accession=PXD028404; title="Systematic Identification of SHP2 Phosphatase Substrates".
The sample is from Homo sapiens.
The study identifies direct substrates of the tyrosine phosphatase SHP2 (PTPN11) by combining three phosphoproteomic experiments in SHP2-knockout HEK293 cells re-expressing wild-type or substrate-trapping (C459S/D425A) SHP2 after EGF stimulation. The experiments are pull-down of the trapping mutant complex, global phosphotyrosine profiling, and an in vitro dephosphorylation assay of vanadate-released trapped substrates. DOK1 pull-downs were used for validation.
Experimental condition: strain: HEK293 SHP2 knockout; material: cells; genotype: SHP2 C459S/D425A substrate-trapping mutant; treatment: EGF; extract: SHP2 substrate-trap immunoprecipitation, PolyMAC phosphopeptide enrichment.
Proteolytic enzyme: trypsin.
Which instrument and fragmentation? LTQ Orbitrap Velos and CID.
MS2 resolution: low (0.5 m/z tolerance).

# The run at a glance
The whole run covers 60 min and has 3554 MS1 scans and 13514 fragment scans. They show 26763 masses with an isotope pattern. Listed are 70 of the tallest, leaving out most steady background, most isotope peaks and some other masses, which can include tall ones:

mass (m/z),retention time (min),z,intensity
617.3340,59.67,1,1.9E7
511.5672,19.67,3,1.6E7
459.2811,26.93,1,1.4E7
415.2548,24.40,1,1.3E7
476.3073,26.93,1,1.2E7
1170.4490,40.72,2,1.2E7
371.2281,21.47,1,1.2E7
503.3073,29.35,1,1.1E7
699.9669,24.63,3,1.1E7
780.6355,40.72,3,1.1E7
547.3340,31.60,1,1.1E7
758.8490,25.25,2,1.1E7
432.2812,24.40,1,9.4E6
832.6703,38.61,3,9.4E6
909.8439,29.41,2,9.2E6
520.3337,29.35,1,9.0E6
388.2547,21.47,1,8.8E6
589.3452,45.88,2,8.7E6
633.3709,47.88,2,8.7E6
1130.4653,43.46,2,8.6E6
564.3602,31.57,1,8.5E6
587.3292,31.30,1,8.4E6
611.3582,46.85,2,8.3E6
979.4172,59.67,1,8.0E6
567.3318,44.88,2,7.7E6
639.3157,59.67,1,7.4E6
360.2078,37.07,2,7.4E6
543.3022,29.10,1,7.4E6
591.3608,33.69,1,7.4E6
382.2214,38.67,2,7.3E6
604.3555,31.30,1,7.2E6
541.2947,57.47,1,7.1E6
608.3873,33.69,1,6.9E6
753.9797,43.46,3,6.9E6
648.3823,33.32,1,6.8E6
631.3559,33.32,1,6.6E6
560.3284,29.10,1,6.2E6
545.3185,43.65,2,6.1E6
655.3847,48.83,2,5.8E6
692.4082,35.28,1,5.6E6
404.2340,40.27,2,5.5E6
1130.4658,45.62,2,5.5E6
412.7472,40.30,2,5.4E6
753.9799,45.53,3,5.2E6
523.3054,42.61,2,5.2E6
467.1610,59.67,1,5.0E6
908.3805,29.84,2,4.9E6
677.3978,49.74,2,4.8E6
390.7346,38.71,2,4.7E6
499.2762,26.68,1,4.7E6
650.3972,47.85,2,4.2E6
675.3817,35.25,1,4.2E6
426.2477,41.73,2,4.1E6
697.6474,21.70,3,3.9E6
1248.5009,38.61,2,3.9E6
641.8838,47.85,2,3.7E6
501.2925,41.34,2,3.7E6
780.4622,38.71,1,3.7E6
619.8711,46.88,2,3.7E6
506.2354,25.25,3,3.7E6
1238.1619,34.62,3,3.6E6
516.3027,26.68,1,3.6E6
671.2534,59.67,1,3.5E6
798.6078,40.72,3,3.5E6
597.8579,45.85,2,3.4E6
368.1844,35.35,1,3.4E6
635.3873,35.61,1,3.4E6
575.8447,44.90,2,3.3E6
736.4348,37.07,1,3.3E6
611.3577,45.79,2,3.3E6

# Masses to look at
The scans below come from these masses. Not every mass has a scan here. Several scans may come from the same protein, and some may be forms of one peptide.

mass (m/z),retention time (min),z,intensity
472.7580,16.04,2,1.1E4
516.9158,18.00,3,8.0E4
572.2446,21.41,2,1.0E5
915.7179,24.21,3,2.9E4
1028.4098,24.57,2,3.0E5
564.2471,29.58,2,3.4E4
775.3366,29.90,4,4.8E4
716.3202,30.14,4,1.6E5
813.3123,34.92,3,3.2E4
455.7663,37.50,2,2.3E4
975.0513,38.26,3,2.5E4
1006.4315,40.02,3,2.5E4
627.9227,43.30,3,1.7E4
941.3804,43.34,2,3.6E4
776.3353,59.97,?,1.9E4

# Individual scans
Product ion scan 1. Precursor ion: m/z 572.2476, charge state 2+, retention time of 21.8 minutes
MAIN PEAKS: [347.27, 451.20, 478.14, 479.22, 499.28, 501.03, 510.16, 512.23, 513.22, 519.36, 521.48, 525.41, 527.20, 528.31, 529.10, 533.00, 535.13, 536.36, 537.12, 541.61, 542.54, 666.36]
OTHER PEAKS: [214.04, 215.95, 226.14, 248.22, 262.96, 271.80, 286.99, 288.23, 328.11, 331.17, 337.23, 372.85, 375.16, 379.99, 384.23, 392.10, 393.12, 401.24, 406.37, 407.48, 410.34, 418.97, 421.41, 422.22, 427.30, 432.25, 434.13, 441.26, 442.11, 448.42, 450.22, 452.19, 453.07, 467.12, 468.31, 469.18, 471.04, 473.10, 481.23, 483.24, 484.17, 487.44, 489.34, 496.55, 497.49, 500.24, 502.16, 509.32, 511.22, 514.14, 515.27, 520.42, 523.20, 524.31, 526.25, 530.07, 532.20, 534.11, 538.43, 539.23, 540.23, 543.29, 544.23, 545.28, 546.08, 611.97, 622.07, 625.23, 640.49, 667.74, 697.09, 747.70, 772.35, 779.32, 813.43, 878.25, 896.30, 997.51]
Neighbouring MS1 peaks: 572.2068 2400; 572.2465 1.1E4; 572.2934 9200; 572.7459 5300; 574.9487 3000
Explained peaks:
248.22,y2 +TK
347.27,y3 +V
448.42,y4 +T
519.36,y5 +A
666.36,y6 +M(+15.99)
813.43,y7 +F
331.17,b2 +YS(+79.97)
478.14,b3 +F
625.23,b4 +M(+15.99)
896.30,b7 +ATV
997.51,b8 +T
527.20,b4-98
779.32,b6-18
450.22,a3
520.42,y5 isotope
Candidates:
  YS(+79.97)FM(+15.99)ATVTK 0.65
  Y(+79.97)SFM(+15.99)ATVTK 0.35

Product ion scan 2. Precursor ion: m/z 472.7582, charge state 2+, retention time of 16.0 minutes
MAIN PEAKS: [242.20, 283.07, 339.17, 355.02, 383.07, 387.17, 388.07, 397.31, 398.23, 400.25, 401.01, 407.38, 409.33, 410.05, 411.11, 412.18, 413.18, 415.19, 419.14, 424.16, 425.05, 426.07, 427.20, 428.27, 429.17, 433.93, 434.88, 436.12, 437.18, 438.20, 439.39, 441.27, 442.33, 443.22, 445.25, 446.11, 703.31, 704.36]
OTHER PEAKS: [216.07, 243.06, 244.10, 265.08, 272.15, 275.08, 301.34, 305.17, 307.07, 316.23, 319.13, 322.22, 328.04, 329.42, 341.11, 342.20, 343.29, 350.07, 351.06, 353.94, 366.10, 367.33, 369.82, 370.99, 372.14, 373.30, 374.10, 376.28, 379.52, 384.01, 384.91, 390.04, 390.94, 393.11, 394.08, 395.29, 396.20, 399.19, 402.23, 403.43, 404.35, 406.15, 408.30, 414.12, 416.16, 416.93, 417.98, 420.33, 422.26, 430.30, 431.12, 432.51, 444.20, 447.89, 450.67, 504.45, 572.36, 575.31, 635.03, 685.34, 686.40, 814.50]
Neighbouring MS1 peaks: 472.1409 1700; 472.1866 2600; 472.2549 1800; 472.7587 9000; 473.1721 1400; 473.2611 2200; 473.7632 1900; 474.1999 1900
Explained peaks: none made
Candidates: not identified

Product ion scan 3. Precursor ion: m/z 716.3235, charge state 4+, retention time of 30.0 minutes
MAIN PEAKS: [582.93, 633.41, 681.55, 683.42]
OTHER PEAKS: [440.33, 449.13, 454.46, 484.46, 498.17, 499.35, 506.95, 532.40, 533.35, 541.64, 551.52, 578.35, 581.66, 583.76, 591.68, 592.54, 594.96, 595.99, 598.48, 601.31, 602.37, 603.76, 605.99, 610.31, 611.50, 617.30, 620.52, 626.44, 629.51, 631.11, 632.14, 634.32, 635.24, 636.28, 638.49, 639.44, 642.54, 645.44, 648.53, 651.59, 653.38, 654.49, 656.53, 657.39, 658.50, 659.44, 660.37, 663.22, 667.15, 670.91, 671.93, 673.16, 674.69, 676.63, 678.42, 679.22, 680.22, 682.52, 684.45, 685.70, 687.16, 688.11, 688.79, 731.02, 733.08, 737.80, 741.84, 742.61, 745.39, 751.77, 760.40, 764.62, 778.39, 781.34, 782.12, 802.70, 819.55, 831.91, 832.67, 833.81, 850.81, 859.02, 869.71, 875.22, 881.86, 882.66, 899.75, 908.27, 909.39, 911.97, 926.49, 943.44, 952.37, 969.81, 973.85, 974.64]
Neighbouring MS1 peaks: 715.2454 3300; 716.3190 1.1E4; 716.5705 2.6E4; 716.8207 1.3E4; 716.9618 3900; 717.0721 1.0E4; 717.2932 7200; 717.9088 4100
Explained peaks: none made
Candidates: not identified

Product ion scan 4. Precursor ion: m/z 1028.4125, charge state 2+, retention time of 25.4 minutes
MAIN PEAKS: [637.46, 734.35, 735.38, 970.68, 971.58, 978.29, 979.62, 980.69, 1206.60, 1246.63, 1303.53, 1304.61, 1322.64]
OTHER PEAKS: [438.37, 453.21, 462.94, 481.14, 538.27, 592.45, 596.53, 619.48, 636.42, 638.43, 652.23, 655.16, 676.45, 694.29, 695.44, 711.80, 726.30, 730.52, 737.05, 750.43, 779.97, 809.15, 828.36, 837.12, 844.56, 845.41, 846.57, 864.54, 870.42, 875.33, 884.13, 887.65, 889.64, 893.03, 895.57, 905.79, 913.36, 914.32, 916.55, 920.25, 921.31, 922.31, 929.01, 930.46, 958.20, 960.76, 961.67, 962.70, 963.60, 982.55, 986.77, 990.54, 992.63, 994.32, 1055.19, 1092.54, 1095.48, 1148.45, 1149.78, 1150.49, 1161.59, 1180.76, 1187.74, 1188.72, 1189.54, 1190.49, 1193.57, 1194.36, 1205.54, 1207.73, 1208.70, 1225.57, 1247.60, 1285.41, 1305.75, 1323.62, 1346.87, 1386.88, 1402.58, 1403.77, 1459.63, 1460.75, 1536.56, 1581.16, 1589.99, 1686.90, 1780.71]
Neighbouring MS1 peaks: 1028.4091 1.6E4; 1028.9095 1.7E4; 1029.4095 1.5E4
Explained peaks:
637.46,y5
734.35,y6 +P
978.29,y8 +DE
1092.54,y10 +GG
1246.63,y12 +PG
1303.53,y13 +G
1402.58,y14 +V
1459.63,y15 +G
730.52,y15^2
779.97,y16^2 +V
837.12,y18^2 +GG
1193.57,b14
1322.64,b15 +E
636.42,y6-98
845.41,y7-18
1148.45,y12-98
1205.54,y13-98
1460.75,y16-98
655.16,b8-98
1095.48,b14-98
1686.90,b19-98
979.62,parent-98^2
638.43,y5 isotope
1247.60,y12 isotope
1323.62,b15 isotope
1403.77,y14 isotope
Candidates:
  S(+79.97)SEGGVGVGPGGGDEPPTS(+79.97)PR 0.50
  SS(+79.97)EGGVGVGPGGGDEPPTS(+79.97)PR 0.40
  S(+79.97)SEGGVGVGPGGGDEPPT(+79.97)SPR 0.05

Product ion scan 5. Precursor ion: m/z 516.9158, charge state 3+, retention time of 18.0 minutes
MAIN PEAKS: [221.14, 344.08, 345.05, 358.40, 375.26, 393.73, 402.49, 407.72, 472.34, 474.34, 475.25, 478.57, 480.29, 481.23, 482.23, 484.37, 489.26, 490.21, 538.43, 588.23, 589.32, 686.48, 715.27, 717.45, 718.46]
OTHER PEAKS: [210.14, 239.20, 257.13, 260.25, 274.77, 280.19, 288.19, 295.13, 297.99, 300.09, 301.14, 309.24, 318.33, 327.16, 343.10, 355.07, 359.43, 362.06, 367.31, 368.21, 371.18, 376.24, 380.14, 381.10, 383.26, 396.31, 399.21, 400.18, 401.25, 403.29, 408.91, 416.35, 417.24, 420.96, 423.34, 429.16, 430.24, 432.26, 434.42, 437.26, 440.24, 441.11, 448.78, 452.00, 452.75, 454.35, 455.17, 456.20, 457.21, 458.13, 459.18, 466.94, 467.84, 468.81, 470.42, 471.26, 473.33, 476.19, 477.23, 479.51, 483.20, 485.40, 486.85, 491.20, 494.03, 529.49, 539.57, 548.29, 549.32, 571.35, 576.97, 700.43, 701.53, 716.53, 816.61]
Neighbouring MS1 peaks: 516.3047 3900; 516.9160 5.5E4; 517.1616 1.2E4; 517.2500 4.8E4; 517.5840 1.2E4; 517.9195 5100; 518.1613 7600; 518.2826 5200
Explained peaks:
288.19,y2 +LR
375.26,y3 +S
474.34,y4 +V
717.45,y6 +EN
367.31,b6^2
481.23,b8^2 +VE
538.43,b9^2 +N
548.29,b5-98
274.77,b5-98^2
318.33,b6-98^2
472.34,b8-18^2
489.26,b9-98^2
380.14,a3
571.35,y10^2 or y5-17
588.23,y5 or b10^2
484.37,parent-98^3
376.24,y3 isotope
549.32,b5-98 isotope
718.46,y6 isotope
Candidates:
  RHNS(+79.97)ASVENVSLR 0.90
  RHNSAS(+79.97)VENVSLR 0.10

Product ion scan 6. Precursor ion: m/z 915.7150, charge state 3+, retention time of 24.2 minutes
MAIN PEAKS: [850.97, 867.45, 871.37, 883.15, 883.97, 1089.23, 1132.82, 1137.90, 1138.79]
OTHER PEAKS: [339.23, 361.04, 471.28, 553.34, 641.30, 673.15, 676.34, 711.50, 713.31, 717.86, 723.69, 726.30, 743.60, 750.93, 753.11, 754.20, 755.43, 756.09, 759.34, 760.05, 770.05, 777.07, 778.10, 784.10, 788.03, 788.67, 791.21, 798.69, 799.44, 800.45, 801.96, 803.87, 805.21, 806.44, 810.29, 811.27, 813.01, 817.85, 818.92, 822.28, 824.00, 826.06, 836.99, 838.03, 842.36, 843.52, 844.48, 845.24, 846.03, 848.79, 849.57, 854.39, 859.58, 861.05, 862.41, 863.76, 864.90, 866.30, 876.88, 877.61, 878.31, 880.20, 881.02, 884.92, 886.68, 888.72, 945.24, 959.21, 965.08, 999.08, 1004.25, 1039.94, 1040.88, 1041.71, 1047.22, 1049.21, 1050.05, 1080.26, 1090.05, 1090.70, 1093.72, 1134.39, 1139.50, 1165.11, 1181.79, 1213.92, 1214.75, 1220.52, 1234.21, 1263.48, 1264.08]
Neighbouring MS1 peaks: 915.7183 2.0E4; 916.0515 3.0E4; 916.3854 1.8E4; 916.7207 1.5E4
Explained peaks:
871.37,y17^2
1137.90,y22^2
1181.79,y23^2 +S
1263.48,y24^2 +Y
471.28,b4
713.31,b6-18
1165.11,b23-98^2
759.34,y15^2 or y22^3
1004.25,b9 or b19-18^2
1089.23,y22-98^2 or y21^2
883.15,parent-98^3
Candidates:
  GYYSPYSVSGS(+79.97)GSTAGS(+79.97)RTGSRTGSR 0.10
  GYYSPYSVSGS(+79.97)GS(+79.97)TAGSRTGSRTGSR 0.10
  GYYSPYSVSGS(+79.97)GSTAGSRTGSRTGS(+79.97)R 0.10
  GYYSPYSVSGS(+79.97)GSTAGSRTGS(+79.97)RTGSR 0.05

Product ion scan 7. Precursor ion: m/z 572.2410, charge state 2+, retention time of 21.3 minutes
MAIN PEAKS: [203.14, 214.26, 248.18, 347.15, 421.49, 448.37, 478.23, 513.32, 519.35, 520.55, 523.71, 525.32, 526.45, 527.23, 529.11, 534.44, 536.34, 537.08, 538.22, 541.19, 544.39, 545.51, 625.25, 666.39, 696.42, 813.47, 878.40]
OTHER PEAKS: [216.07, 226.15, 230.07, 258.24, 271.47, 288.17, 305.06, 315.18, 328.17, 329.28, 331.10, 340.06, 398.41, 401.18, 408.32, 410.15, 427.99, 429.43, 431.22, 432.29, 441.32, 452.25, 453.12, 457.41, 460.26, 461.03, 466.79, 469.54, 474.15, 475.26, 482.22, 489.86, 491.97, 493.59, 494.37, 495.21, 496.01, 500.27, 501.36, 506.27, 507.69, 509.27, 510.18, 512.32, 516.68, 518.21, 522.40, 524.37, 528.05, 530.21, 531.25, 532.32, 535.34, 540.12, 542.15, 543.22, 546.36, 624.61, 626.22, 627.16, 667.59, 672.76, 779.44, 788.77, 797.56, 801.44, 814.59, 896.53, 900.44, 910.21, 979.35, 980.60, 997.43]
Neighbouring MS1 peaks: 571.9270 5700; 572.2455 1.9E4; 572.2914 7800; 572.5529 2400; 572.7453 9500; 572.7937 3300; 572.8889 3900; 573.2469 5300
Explained peaks:
248.18,y2 +TK
347.15,y3 +V
448.37,y4 +T
519.35,y5 +A
666.39,y6 +M(+15.99)
813.47,y7 +F
900.44,y8 +S
331.10,b2 +Y(+79.97)S
478.23,b3 +F
625.25,b4 +M(+15.99)
997.43,b8
329.28,y3-18
431.22,y4-17
501.36,y5-18
460.26,b3-18
878.40,b7-18
216.07,a1
626.22,b4 isotope
814.59,y7 isotope
Candidates:
  Y(+79.97)SFM(+15.99)ATVTK 0.90

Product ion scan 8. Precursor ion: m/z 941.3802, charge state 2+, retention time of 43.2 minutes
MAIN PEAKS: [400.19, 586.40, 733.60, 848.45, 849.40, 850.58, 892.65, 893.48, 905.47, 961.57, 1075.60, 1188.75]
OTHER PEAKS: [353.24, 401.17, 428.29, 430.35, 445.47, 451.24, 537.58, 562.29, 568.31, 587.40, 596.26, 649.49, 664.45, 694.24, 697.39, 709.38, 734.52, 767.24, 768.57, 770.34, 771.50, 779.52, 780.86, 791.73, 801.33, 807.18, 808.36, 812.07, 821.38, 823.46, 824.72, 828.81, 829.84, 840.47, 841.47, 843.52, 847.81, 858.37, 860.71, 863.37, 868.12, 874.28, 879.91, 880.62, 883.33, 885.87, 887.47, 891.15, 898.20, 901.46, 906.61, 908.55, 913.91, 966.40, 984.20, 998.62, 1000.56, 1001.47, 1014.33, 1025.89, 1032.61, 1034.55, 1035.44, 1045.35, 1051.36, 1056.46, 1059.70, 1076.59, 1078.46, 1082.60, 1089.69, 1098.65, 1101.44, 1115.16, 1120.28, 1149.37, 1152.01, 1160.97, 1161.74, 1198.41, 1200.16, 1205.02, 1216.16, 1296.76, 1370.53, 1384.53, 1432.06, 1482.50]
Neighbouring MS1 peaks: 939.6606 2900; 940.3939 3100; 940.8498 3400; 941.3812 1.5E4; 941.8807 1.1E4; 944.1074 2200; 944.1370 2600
Explained peaks:
400.19,y4
586.40,y6 +GE
733.60,y7 +F
848.45,y8 +D
961.57,y9 +I
1075.60,y10 +N
1188.75,y11 +I
451.24,b4
694.24,b5 +Y(+79.97)
807.18,b6 +I
1034.55,b8 +NI
1149.37,b9 +D
1482.50,b12 +FGE
568.31,y6-18
353.24,b4-98
596.26,b5-98
709.38,b6-98
823.46,b7-98
1051.36,b9-98
1198.41,b10-98
1384.53,b12-98
892.65,parent-98^2
401.17,y4 isotope
734.52,y7 isotope
1076.59,y10 isotope
Candidates:
  S(+79.97)PGEY(+79.97)INIDFGEPGAR 0.99

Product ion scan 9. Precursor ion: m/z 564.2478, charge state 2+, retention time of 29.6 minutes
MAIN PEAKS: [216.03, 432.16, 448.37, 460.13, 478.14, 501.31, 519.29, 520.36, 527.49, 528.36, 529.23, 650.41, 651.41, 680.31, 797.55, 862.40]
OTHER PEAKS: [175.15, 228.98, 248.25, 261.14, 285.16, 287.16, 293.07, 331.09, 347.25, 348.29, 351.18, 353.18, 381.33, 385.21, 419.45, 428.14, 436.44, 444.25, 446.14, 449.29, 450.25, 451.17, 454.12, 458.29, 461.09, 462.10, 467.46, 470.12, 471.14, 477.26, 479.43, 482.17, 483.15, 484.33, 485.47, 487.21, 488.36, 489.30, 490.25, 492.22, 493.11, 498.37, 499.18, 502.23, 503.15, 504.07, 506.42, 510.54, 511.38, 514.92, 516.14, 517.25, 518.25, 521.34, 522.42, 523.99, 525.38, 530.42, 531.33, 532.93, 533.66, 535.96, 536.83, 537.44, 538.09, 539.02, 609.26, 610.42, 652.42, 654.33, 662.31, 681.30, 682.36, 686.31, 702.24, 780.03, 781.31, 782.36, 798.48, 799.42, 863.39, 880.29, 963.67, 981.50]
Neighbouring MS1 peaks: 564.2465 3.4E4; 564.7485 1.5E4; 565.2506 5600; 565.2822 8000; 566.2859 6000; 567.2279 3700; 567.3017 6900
Against scan 7, the neutral mass is about 15.99 Da lighter. The peaks in common include scan 7's b2, b3, y2, y3, y4 and y5. Shifted by that mass: that scan's b4 to 609.26, b8 to 981.50, y6 to 650.41, y7 to 797.55.
Explained peaks:
248.25,y2 +TK
347.25,y3 +V
448.37,y4 +T
519.29,y5 +A
650.41,y6 +M
797.55,y7 +F
331.09,b2 +Y(+79.97)S
478.14,b3 +F
609.26,b4 +M
680.31,b5 +A
781.31,b6 +T
880.29,b7 +V
981.50,b8 +T
501.31,y5-18
460.13,b3-18
662.31,b5-18
862.40,b7-18
216.03,a1
450.25,a3
449.29,y4 isotope
461.09,b3-18 isotope
520.36,y5 isotope
610.42,b4 isotope
651.41,y6 isotope
681.30,b5 isotope
782.36,b6 isotope
798.48,y7 isotope
863.39,b7-18 isotope
Candidates:
  Y(+79.97)SFMATVTK 0.99

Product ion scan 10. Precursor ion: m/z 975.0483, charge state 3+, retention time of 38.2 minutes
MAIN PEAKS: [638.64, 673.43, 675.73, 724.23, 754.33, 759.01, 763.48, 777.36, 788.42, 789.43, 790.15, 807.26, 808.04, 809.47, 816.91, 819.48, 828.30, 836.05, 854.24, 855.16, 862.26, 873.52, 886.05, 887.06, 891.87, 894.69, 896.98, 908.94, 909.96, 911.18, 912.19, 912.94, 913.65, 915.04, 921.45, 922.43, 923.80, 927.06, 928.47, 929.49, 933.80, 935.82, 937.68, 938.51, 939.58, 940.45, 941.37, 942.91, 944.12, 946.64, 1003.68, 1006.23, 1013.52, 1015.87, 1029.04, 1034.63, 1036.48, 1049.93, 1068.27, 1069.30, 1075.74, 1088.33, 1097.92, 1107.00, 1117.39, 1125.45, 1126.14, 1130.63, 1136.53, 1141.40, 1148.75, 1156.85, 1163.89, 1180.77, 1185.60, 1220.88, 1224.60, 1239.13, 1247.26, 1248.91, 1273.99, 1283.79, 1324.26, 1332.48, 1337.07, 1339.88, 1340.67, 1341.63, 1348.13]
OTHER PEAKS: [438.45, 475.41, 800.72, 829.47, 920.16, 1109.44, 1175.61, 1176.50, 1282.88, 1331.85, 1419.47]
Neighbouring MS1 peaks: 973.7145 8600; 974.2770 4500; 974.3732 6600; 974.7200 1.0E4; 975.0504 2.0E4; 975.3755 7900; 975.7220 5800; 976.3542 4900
Explained peaks:
816.91,y13^2
873.52,y14^2 +I
1125.45,y17^2 +NY(+79.97)F
1340.67,y21^2
1185.60,b19^2
673.43,y5-18
788.42,y6 or b7
Candidates:
  NEDADENY(+79.97)FIN(+0.98)EEDENLPHYDEK 0.35
  NEDADENY(+79.97)FINEEDEN(+0.98)LPHYDEK 0.15

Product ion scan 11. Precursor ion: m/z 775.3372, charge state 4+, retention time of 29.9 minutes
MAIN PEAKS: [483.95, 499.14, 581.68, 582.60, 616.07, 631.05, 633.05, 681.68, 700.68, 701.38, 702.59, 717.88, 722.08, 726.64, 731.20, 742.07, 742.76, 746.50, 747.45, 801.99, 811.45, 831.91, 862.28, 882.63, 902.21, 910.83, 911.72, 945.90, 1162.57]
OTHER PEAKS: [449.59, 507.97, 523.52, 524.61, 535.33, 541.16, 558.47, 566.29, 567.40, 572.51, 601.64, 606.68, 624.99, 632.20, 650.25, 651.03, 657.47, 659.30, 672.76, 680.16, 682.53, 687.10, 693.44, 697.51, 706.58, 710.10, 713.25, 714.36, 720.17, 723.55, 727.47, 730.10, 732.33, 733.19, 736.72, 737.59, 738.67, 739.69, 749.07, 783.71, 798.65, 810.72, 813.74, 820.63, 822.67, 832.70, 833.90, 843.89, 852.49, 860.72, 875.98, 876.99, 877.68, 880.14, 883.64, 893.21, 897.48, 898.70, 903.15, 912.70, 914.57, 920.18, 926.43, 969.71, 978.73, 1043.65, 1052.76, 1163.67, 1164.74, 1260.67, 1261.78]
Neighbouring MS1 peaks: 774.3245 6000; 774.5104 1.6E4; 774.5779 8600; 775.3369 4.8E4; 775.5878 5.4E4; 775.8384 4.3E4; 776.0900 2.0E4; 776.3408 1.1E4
Explained peaks:
566.29,y5
713.25,y6 +F
897.48,y8 +PS
1260.67,y11 +PVS(+79.97)
631.05,y11^2
831.91,y15^2
882.63,y16^2 +T
483.95,y9-98^2
1162.57,y11-98
681.68,y12^2 or y13-98^2
1261.78,y11 isotope
Candidates:
  RRHSS(+79.97)ETFS(+79.97)STTTVTPVS(+79.97)PSFAHNPK 0.25
  RRHS(+79.97)SETFS(+79.97)STTTVTPVS(+79.97)PSFAHNPK 0.20
  RRHSS(+79.97)ETFSS(+79.97)TTTVTPVS(+79.97)PSFAHNPK 0.10
  RRHS(+79.97)SETFSS(+79.97)TTTVTPVS(+79.97)PSFAHNPK 0.10

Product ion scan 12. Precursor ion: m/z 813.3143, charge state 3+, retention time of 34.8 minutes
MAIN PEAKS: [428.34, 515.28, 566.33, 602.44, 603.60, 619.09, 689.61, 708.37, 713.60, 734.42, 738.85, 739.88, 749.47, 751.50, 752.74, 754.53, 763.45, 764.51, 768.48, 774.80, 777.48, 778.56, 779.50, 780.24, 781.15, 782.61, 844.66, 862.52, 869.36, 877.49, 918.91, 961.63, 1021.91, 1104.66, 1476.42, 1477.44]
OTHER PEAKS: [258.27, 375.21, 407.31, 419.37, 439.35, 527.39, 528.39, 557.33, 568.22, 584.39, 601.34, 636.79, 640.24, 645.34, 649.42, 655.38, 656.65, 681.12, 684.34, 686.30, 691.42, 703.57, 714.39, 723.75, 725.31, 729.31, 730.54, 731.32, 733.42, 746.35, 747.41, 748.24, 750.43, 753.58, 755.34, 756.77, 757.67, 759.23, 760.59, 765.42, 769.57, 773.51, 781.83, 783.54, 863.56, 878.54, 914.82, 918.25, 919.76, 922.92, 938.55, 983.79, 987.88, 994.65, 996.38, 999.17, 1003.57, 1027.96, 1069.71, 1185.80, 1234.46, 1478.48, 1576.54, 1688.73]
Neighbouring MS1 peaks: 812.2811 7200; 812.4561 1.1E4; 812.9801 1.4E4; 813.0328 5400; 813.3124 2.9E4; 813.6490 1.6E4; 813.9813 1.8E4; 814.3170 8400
Explained peaks:
428.34,y4
515.28,y5 +S
258.27,y5^2
602.44,y6 +S
749.47,y7 +M[+15.9949]
375.21,y7^2
862.52,y8 +L
961.63,y9 +V
708.37,b7
1476.42,b12
738.85,b12^2
584.39,y6-18
568.22,b11-98^2
869.36,b15-98^2
996.38,b17-18^2
566.33,a5
1688.73,y15-98 or b14
780.24,parent-98^3
603.60,y6 isotope
750.43,y7 isotope
863.56,y8 isotope
1477.44,b12 isotope
Candidates:
  APYTC[+58.0055]GGDS[+79.9663]DQY[+79.9663]VLM[+15.9949]SSPVGR picked at isotope +1 0.55
  APY[+79.9663]T[+79.9663]C[+58.0055]GGDSDQYVLM[+15.9949]SSPVGR picked at isotope +1 0.15
  APYT[+79.9663]C[+58.0055]GGDSDQY[+79.9663]VLM[+15.9949]SSPVGR picked at isotope +1 0.10
  APY[+79.9663]TC[+58.0055]GGDS[+79.9663]DQYVLM[+15.9949]SSPVGR picked at isotope +1 0.05

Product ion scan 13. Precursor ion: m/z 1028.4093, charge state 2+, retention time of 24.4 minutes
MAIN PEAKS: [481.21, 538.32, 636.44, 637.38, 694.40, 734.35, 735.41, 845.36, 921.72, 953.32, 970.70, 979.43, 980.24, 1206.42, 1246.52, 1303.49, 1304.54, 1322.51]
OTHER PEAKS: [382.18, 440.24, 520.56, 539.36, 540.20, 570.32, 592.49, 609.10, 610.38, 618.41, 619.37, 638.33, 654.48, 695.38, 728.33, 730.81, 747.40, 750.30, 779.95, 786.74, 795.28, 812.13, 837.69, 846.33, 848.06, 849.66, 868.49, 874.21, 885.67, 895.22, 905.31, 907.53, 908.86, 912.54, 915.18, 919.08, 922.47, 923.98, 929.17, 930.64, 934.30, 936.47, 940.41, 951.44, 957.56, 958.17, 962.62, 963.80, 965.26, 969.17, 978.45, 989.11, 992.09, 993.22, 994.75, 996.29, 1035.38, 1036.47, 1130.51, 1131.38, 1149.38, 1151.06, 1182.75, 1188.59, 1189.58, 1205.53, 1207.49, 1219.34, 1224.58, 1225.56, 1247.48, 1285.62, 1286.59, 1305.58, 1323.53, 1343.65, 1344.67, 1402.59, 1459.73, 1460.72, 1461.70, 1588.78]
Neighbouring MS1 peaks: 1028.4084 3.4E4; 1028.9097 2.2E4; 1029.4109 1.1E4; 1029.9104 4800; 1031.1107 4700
Explained peaks:
540.20,y4
637.38,y5 +P
734.35,y6 +P
978.45,y8 +DE
1035.38,y9 +G
1149.38,y11 +GG
1246.52,y12 +P
1303.49,y13 +G
1402.59,y14 +V
1459.73,y15 +G
779.95,y16^2 +V
1322.51,b15
636.44,y6-98
845.36,y7-18
1131.38,y11-18
1205.53,y13-98
1460.72,y16-98
1224.58,b15-98
979.43,parent-98^2
638.33,y5 isotope
735.41,y6 isotope
1225.56,b15-98 isotope
1247.48,y12 isotope
1304.54,y13 isotope
1323.53,b15 isotope
1461.70,y16-98 isotope
Candidates:
  S(+79.97)SEGGVGVGPGGGDEPPTS(+79.97)PR 0.55
  SS(+79.97)EGGVGVGPGGGDEPPTS(+79.97)PR 0.30
  S(+79.97)SEGGVGVGPGGGDEPPT(+79.97)SPR 0.05

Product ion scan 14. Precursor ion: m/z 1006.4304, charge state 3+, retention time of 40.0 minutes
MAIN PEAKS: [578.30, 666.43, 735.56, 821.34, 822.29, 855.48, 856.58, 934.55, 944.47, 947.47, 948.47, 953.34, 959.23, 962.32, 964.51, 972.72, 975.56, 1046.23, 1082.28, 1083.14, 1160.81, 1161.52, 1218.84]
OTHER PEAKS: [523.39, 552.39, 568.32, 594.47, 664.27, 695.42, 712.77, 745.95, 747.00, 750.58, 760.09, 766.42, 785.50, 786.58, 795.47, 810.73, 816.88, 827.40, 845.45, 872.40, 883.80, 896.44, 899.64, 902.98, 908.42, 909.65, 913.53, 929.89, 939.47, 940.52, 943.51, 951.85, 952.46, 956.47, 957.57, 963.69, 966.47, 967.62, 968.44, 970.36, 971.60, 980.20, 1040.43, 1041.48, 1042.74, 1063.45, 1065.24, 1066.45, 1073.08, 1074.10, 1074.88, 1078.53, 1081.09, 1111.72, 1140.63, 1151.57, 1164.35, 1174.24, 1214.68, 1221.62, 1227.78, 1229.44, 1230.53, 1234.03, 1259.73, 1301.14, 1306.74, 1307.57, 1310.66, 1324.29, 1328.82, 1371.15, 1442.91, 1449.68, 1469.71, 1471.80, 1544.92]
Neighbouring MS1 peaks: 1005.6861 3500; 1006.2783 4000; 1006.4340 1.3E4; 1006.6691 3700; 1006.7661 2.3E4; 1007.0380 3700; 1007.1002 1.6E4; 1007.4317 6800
Explained peaks:
578.30,y6
821.34,y7 +Y(+79.97)
934.55,y8 +I
1063.45,y9 +E
1469.71,y12 +YDQ
845.45,y14^2 +GY
939.47,y16^2 +ST
1082.28,y19^2 +GLD
1259.73,y23^2
1324.29,y24^2 +E
855.48,b9
1140.63,b12 +GLD
1227.78,b13 +S
1328.82,b14 +T
1042.74,b20^2
822.29,y7 isotope
Candidates:
  AALDEAQGVGLDSTGYYDQEIY(+79.97)GGSDSR 0.90

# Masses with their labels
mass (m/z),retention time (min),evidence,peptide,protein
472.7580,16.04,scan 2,unassigned,-
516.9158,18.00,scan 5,RHNS(+79.97)ASVENVSLR (site uncertain),IRS2
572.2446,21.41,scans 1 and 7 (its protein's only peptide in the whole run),Y(+79.97)SFM(+15.99)ATVTK,AHCYL1 (rests on one peptide)
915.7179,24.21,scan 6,GYYSPYSVSGS(+79.97)GSTAGS(+79.97)RTGSRTGSR (only a guess),"PLEC, if the peptide is right"
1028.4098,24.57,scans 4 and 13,S(+79.97)SEGGVGVGPGGGDEPPTS(+79.97)PR (site uncertain),IRS2
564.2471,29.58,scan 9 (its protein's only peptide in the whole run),Y(+79.97)SFMATVTK,AHCYL1 (rests on one peptide)
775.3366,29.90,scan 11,RRHSS(+79.97)ETFS(+79.97)STTTVTPVS(+79.97)PSFAHNPK (only a guess),"IRS2, if the peptide is right"
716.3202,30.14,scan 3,unassigned,-
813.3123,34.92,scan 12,APYTC[+58.0055]GGDS[+79.9663]DQY[+79.9663]VLM[+15.9949]SSPVGR picked at isotope +1 (site uncertain),IRS2
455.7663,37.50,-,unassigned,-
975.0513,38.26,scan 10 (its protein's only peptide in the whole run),NEDADENY(+79.97)FIN(+0.98)EEDENLPHYDEK (only a guess),"PIK3R3, if the peptide is right (rests on one peptide)"
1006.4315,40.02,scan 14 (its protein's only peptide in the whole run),AALDEAQGVGLDSTGYYDQEIY(+79.97)GGSDSR,SF3B1 (rests on one peptide)
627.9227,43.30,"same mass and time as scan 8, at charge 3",S(+79.97)PGEY(+79.97)INIDFGEPGAR,IRS2
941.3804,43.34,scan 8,S(+79.97)PGEY(+79.97)INIDFGEPGAR,IRS2
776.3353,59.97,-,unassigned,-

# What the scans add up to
- Scans 4, 5, 8, 12 and 13: 4 peptides of Insulin receptor substrate 2 (IRS2, Q9Y4H2). These scans cover residues 812-832, 915-930, 1171-1183 and 1185-1205 of its 1338 residues. Scan 11 may belong here too.